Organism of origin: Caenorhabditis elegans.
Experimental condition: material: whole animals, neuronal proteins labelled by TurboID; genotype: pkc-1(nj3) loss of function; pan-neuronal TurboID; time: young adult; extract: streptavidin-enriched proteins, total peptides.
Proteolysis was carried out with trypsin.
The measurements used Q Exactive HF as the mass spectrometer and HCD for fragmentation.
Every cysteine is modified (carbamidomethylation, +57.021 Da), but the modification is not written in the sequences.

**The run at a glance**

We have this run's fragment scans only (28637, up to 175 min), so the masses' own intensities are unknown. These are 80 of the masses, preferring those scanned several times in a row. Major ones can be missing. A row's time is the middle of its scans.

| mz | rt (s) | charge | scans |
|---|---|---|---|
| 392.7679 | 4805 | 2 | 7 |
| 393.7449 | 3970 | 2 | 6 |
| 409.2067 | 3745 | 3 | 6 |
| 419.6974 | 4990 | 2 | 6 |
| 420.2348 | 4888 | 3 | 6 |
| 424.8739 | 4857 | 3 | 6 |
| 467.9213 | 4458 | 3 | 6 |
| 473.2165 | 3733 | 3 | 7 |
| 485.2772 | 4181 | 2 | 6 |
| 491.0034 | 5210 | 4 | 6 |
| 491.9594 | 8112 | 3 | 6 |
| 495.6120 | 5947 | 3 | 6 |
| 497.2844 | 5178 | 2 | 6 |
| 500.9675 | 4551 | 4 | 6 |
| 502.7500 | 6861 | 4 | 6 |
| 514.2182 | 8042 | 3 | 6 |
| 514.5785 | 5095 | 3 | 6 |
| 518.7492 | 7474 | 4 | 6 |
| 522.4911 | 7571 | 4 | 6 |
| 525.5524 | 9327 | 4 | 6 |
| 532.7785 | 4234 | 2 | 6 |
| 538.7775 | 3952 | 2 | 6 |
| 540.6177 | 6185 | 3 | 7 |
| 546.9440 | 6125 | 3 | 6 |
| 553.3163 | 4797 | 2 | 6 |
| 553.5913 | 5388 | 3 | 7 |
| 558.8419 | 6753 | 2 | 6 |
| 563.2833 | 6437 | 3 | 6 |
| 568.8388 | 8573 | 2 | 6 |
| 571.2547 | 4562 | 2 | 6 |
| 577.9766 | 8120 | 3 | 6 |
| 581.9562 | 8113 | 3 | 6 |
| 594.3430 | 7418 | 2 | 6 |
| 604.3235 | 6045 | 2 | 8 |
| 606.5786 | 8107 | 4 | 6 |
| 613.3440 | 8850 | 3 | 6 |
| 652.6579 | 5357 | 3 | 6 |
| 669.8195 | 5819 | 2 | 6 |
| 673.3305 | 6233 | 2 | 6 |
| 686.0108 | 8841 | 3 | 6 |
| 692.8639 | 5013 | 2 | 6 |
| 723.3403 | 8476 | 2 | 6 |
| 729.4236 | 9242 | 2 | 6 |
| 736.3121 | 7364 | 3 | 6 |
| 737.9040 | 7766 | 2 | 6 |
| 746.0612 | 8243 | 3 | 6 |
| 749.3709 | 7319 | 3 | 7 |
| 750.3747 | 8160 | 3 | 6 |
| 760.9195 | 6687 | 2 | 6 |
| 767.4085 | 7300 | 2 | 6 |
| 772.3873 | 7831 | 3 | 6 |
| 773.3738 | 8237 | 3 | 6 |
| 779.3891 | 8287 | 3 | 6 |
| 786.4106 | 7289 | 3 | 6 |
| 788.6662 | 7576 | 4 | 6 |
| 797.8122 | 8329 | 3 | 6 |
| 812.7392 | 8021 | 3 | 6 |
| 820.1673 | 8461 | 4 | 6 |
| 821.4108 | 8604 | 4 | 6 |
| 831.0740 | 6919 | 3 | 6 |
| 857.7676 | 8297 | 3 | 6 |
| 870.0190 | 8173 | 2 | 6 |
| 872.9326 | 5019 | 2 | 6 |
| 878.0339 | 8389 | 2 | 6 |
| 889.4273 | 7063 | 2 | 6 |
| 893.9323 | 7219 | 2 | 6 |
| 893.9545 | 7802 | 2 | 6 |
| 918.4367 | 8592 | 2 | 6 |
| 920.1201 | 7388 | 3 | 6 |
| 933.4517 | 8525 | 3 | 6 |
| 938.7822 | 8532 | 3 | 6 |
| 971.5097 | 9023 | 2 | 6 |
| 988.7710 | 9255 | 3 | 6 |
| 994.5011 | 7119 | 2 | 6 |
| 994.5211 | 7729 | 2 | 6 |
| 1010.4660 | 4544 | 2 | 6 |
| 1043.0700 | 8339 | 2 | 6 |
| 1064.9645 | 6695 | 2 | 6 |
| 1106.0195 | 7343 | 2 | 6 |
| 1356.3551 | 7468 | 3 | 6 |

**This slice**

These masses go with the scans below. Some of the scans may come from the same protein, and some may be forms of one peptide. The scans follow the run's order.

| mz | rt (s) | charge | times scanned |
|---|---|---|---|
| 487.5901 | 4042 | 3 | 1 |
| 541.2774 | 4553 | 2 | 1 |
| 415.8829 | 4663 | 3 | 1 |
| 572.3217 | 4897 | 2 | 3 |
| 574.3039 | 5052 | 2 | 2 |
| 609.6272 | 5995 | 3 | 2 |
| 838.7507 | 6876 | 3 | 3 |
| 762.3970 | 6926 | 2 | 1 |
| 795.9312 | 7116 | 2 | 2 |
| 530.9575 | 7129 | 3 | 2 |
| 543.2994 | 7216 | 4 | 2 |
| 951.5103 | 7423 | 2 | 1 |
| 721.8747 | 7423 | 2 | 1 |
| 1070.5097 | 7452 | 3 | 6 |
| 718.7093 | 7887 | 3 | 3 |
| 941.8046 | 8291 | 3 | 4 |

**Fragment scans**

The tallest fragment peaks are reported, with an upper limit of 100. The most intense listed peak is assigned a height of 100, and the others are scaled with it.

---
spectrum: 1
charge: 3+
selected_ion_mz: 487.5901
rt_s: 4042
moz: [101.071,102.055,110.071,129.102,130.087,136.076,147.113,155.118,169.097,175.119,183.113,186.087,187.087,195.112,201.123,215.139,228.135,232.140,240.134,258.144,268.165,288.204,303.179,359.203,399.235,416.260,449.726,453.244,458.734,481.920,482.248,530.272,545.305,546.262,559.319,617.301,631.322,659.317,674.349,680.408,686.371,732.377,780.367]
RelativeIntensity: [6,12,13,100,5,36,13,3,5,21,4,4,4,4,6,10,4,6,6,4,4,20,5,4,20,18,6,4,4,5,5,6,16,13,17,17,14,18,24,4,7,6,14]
Best candidate: RLEMEKEELQR - 99%
From: Myosin-2 (myo-2, P12845)
Marked peaks:
ion	m/z
y1 +R	175.119
y2 +Q	303.179
y3 +L	416.260
y4 +E	545.305
y5 +E	674.349
b3 +RLE	399.235
b4 +M	530.272
b5 +E	659.317
b7^2 +KE	458.734
b7-18^2	449.726
a5	631.322
prec-17^3	481.920
Imm-Q	101.071
Imm-E	102.055

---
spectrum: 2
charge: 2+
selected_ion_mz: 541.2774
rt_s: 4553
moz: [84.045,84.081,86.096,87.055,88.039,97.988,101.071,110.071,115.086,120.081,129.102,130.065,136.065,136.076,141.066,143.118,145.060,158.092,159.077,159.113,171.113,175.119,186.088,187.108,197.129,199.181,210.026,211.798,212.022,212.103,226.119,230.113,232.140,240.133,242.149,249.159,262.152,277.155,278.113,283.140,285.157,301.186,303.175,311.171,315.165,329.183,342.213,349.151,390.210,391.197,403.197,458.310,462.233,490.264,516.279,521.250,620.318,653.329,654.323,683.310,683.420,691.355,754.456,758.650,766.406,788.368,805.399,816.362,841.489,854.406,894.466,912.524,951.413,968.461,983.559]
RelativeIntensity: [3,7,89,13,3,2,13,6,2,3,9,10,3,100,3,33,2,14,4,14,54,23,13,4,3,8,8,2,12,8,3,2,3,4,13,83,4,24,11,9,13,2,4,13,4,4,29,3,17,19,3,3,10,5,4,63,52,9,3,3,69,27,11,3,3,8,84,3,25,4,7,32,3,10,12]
Best candidate: LYNAVMSAGR - 99%
From: Dimethylglycine dehydrogenase, mitochondrial (CELE_Y37E3.17, A0A486WV52)
Marked peaks:
ion	m/z
y1 +R	175.119
y2 +G	232.140
y3 +A	303.175
y4 +S	390.210
y5 +M	521.250
y6 +V	620.318
y7 +A	691.355
y8 +N	805.399
y9 +Y	968.461
b2 +LY	277.155
b3 +N	391.197
b4 +A	462.233
y1-17	158.092
y8-17	788.368
a2	249.159
int(SA-18)	141.066
int(SA)	159.077
int(NA)	186.088
int(YN)	278.113
int(NAV)	285.157
int(YNA)	349.151
Imm-L/I	86.096
Imm-N	87.055
Imm-Y	136.076
Probably mixed in: VAASAPQGILR, 2+, precursor 541.82. Ions: b2 171.113, b3 242.149, b4 329.183, y4 458.310, y6 683.420, y7 754.456, y8 841.489, y9 912.524, y10 983.559

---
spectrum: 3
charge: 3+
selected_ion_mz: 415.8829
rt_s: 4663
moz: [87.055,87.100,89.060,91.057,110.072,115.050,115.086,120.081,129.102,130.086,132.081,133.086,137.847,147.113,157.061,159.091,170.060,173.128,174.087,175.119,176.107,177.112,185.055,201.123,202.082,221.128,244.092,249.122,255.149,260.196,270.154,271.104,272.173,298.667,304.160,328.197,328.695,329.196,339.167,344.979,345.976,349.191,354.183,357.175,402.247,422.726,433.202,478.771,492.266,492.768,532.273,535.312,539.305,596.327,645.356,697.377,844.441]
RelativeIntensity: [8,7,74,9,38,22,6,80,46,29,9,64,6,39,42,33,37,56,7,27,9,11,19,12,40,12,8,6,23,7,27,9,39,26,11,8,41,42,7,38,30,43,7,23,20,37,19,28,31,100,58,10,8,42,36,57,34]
Best candidate: SNSLFTGHNLR - 99%
From: Acetyl-CoA hydrolase (acer-1, Q18599)
Marked peaks:
ion	m/z
y1 +R	175.119
y3 +NL	402.247
y4 +H	539.305
y4^2	270.154
y5 +G	596.327
y5^2	298.667
y6 +T	697.377
y6^2	349.191
y7 +F	844.441
y7^2	422.726
b2 +SN	202.082
b2-17	185.055
b3-18	271.104
a2	174.087
Imm-N	87.055
Imm-H	110.072
Imm-F	120.081

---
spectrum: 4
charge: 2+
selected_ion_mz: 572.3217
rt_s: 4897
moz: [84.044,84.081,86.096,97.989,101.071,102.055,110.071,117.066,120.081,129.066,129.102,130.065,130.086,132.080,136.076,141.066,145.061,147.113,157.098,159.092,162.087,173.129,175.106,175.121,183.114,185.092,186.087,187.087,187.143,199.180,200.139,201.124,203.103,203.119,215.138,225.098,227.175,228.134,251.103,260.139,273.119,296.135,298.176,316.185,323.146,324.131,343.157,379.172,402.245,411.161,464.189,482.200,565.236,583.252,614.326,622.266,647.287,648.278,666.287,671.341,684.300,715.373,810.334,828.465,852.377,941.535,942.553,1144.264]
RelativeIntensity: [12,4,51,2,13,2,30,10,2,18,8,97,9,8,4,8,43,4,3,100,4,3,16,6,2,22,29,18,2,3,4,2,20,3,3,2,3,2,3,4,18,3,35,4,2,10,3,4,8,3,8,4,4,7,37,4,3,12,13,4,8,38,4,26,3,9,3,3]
Best candidate: TTLLTPDQVR - 99%
From: Dimethylglycine dehydrogenase, mitochondrial (CELE_Y37E3.17, A0A486WV52)
Marked peaks:
ion	m/z
y1 +R	175.121
y3 +QV	402.245
y5 +PD	614.326
y6 +T	715.373
y7 +L	828.465
y8 +L	941.535
b2 +TT	203.103
b3 +L	316.185
b2-18	185.092
b3-18	298.176
a2	175.106
Imm-Q-17	84.044
Imm-L/I	86.096
Imm-Q	101.071

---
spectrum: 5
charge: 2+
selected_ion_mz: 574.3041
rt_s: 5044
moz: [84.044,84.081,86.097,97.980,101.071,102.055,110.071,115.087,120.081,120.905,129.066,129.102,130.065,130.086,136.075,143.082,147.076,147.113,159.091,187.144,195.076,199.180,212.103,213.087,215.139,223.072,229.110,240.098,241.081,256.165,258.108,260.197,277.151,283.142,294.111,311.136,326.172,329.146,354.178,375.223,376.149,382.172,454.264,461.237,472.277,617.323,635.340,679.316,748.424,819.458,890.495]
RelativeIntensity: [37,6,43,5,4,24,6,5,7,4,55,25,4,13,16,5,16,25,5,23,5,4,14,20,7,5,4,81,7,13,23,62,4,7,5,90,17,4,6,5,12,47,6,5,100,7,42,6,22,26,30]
Best candidate: EQAALYPDIK - 99%
From: Probable isocitrate dehydrogenase [NAD] subunit alpha, mitochondrial (idha-1, Q93714)
Marked peaks:
ion	m/z
y1 +K	147.113
y2 +I	260.197
y3 +D	375.223
y4 +P	472.277
y5 +Y	635.340
y6 +L	748.424
y7 +A	819.458
y8 +A	890.495
b2 +EQ	258.108
b3 +A	329.146
y1-18	129.102
y1-17	130.086
y4-18	454.264
b2-18	240.098
b2-17	241.081
b3-18	311.136
b4-18	382.172
a1	102.055
int(AA-28)	115.087
int(AA)	143.082
int(PD)	213.087
int(AAL)	256.165
int(PDI)	326.172
int(YPD)	376.149
Imm-E-18	84.044
Imm-K-17	84.081
Imm-L/I	86.097
Imm-Q	101.071
Imm-Y	136.075

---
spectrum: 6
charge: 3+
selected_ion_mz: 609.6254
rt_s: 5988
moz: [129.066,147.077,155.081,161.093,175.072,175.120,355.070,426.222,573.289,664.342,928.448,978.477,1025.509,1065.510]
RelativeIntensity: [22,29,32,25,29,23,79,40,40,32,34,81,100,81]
Best candidate: SSTSTGQLSYELFHNR - 90%
From: Dimethylglycine dehydrogenase, mitochondrial (CELE_Y37E3.17, A0A486WV52)
Marked peaks:
ion	m/z
y1 +R	175.120
y3 +HN	426.222
y4 +F	573.289
y7 +YEL	978.477
y8 +S	1065.510
b2 +SS	175.072
a2	147.077

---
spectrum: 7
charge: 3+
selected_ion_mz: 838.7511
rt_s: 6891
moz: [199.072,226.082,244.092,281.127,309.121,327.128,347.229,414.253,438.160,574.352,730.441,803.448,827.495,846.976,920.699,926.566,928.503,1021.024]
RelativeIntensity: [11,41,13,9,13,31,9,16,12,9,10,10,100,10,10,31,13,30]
Best candidate: ENTEGEYSGIEHEIVPGVVQSIK - 90%
From: Probable isocitrate dehydrogenase [NAD] subunit alpha, mitochondrial (idha-1, Q93714)
Marked peaks:
ion	m/z
y3 +SIK	347.229
y5 +VQ	574.352
y7 +GV	730.441
y8 +P	827.495
y8^2	414.253
y9 +V	926.566
y19^2	1021.024
b2 +EN	244.092
b2-18	226.082
b3-18	327.128

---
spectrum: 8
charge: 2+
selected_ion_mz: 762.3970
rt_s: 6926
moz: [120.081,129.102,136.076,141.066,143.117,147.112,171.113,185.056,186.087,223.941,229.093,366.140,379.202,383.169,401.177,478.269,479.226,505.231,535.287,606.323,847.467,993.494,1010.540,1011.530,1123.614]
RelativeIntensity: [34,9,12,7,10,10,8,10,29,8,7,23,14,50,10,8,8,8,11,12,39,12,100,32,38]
Best candidate: ANNTIYGLAAGVMTK - 99%
From: Aldehyde dehydrogenase domain-containing protein (alh-1, Q20780)
Marked peaks:
ion	m/z
y1 +K	147.112
y3 +MT	379.202
y4 +V	478.269
y5 +G	535.287
y6 +A	606.323
y9 +GLA	847.467
y10 +Y	1010.540
y11 +I	1123.614
b2 +AN	186.087
b4 +NT	401.177
y1-18	129.102
y10-17	993.494
b4-18	383.169
int(GL-28)	143.117
int(GL)	171.113
int(NN)	229.093
Imm-Y	136.076

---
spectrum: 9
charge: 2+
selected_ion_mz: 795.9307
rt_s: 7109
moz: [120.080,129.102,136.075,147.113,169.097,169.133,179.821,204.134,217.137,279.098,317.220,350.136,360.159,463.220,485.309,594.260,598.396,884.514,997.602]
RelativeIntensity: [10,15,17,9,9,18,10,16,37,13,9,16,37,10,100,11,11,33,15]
Best candidate: LMDYAIASQIPALGK - 99%
From: Dimethylglycine dehydrogenase, mitochondrial (CELE_Y37E3.17, A0A486WV52)
Marked peaks:
ion	m/z
y1 +K	147.113
y2 +G	204.134
y3 +L	317.220
y5 +PA	485.309
y6 +I	598.396
y9 +ASQ	884.514
y10 +I	997.602
b3 +LMD	360.159
b5 +YA	594.260
y1-18	129.102
a2	217.137
int(PA)	169.097
int(DY)	279.098
int(DYA)	350.136
int(DYAI)	463.220
Imm-Y	136.075

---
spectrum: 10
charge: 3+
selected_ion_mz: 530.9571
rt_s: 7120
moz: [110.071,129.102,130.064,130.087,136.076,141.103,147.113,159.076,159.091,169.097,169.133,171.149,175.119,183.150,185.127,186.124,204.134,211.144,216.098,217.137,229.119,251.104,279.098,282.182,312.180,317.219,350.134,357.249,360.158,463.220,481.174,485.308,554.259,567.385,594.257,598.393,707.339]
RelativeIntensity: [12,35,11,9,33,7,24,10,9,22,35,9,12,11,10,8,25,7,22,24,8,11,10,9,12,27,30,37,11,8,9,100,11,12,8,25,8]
The same neutral mass as scan 9, in a different charge state and at about the same time. The peaks in common include scan 9's b3, b5, y1, y2, y3, y5 and y6.
Best candidate: LMDYAIASQIPALGK - 99%
From: Dimethylglycine dehydrogenase, mitochondrial (CELE_Y37E3.17, A0A486WV52)
Marked peaks:
ion	m/z
y1 +K	147.113
y2 +G	204.134
y3 +L	317.219
y5 +PA	485.308
y6 +I	598.393
b3 +LMD	360.158
b5 +YA	594.257
b6 +I	707.339
y1-18	129.102
y1-17	130.087
y2-18	186.124
a2	217.137
int(PA-28)	141.103
int(AS)	159.076
int(PA)	169.097
int(IP-28)	183.150
int(AI)	185.127
int(IP)	211.144
int(SQ)	216.098
int(DY-28)	251.104
int(DY)	279.098
int(IPA)	282.182
int(DYA)	350.134
int(DYAI)	463.220
int(MDYA)	481.174
Imm-Y	136.076

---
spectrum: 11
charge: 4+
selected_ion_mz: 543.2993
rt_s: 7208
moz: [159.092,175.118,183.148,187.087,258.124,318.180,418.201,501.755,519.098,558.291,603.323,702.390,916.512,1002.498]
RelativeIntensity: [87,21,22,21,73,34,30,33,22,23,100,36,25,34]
Best candidate: LQKPIAFAWIDNAVGKNER - 90%
From: Dimethylglycine dehydrogenase, mitochondrial (CELE_Y37E3.17, A0A486WV52)
Marked peaks:
ion	m/z
y1 +R	175.118
y3 +NE	418.201
y5 +GK	603.323
y6 +V	702.390
y9 +DNA	1002.498
y9^2	501.755
y10^2 +I	558.291
int(AW)	258.124
Imm-W	159.092

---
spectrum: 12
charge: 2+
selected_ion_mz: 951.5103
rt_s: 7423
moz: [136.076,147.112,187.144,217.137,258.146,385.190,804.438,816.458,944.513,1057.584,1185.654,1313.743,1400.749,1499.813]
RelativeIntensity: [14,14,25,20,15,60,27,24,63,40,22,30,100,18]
Best candidate: MLSAVSQQIQTIQEAVR - 90%
From: Dynein heavy chain, cytoplasmic (dhc-1, Q19020)
Marked peaks:
ion	m/z
y7	816.458
y8 +Q	944.513
y9 +I	1057.584
y10 +Q	1185.654
y12 +SQ	1400.749
y13 +V	1499.813
b4-18	385.190
a2	217.137
int(SAV)	258.146

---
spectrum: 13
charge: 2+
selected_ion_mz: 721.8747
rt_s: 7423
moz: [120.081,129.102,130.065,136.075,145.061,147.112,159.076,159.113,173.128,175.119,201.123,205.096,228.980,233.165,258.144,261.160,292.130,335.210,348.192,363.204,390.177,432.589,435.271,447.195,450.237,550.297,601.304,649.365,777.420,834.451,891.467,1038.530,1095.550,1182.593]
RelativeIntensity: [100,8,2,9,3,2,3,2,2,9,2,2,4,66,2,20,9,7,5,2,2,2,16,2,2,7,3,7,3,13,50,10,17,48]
Best candidate: FLSGFGGQVDFIR - 99%
From: Acetyl-CoA hydrolase (acer-1, Q18599)
Marked peaks:
ion	m/z
y1 +R	175.119
y3 +FI	435.271
y4 +D	550.297
y5 +V	649.365
y6 +Q	777.420
y7 +G	834.451
y8 +G	891.467
y9 +F	1038.530
y10 +G	1095.550
y11 +S	1182.593
b2 +FL	261.160
b3 +S	348.192
a2	233.165
int(SG)	145.061
int(LS-28)	173.128
int(LS)	201.123
int(GF)	205.096
int(LSG)	258.144
int(SGF)	292.130
int(FGGQ)	390.177
Imm-F	120.081

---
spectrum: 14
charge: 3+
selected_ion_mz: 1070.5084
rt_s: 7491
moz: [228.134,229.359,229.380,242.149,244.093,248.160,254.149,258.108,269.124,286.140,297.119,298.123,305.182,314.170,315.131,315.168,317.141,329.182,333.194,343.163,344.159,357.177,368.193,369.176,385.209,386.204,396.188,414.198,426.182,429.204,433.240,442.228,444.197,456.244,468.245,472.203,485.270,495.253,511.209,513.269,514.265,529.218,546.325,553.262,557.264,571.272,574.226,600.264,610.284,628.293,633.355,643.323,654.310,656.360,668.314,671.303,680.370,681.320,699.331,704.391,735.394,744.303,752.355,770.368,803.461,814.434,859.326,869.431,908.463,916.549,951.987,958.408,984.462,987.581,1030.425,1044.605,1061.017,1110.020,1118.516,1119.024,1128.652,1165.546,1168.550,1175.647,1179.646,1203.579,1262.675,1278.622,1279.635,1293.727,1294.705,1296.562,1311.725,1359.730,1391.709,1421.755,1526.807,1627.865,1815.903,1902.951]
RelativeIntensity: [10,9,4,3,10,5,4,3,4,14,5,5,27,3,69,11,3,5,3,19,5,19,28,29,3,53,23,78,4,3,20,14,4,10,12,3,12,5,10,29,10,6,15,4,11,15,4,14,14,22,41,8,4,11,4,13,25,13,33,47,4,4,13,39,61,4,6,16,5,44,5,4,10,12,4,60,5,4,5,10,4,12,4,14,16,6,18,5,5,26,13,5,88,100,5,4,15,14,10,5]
Best candidate: unassigned

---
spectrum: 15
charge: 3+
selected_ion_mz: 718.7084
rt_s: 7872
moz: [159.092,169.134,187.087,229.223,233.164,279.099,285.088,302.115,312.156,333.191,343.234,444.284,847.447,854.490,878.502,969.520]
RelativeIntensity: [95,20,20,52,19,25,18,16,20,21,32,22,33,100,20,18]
Best candidate: IFEAADAPIAWDPVDVTPVK - 90%
From: Probable isocitrate dehydrogenase [NAD] subunit alpha, mitochondrial (idha-1, Q93714)
Marked peaks:
ion	m/z
y3 +PVK	343.234
y4 +T	444.284
y8	854.490
y9 +D	969.520
y16^2	847.447
a2	233.164
int(WD)	302.115
int(DPV)	312.156
Imm-W	159.092

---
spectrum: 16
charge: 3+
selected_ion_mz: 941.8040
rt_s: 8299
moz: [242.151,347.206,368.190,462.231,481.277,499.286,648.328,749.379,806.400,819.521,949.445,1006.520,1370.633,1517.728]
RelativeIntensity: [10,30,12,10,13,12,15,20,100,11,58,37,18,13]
Best candidate: LNASLIQVSPPDAFGFCSLGTSVDTAR - 90%
From: Acetyl-CoA hydrolase (acer-1, Q18599)
Marked peaks:
ion	m/z
y3 +TAR	347.206
y4 +D	462.231
y6 +SV	648.328
y7 +T	749.379
y8 +G	806.400
y10 +SL	1006.520
y13 +GFC	1370.633
y14 +F	1517.728
y18^2	949.445
b5	499.286
b4-18	368.190
b5-18	481.277
int(IQ)	242.151

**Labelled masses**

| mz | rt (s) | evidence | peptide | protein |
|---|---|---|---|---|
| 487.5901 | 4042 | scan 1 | RLEMEKEELQR | myo-2 |
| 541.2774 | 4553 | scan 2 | LYNAVMSAGR | Dimethylglycine dehydrogenase, mitochondrial (A0A486WV52) |
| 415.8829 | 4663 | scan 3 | SNSLFTGHNLR | acer-1 |
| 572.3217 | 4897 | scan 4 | TTLLTPDQVR | Dimethylglycine dehydrogenase, mitochondrial (A0A486WV52) |
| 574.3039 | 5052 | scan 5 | EQAALYPDIK | idha-1 |
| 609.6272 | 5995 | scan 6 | SSTSTGQLSYELFHNR | Dimethylglycine dehydrogenase, mitochondrial (A0A486WV52) |
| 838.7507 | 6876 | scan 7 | ENTEGEYSGIEHEIVPGVVQSIK | idha-1 |
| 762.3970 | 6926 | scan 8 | ANNTIYGLAAGVMTK | alh-1 |
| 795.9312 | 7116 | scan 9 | LMDYAIASQIPALGK | Dimethylglycine dehydrogenase, mitochondrial (A0A486WV52) |
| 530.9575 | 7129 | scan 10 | LMDYAIASQIPALGK | Dimethylglycine dehydrogenase, mitochondrial (A0A486WV52) |
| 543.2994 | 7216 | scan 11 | LQKPIAFAWIDNAVGKNER | Dimethylglycine dehydrogenase, mitochondrial (A0A486WV52) |
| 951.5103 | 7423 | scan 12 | MLSAVSQQIQTIQEAVR | dhc-1 |
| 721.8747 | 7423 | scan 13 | FLSGFGGQVDFIR | acer-1 |
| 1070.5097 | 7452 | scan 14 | unknown | - |
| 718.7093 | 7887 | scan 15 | IFEAADAPIAWDPVDVTPVK | idha-1 |
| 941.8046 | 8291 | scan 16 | LNASLIQVSPPDAFGFCSLGTSVDTAR | acer-1 |

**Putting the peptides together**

- Scans 2, 4, 6, 9, 10 and 11: 5 peptides of Dimethylglycine dehydrogenase, mitochondrial (CELE_Y37E3.17, A0A486WV52). These scans cover residues 145-154, 518-532, 644-659, 665-674 and 791-809 of its 833 residues.
- Scans 3, 13 and 16: 3 peptides of Acetyl-CoA hydrolase (acer-1, Q18599). These scans cover residues 108-118, 147-173 and 364-376 of its 471 residues.
- Scans 5, 7 and 15: 3 peptides of Probable isocitrate dehydrogenase [NAD] subunit alpha, mitochondrial (idha-1, Q93714). These scans cover residues 46-65, 140-162 and 210-219 of its 358 residues.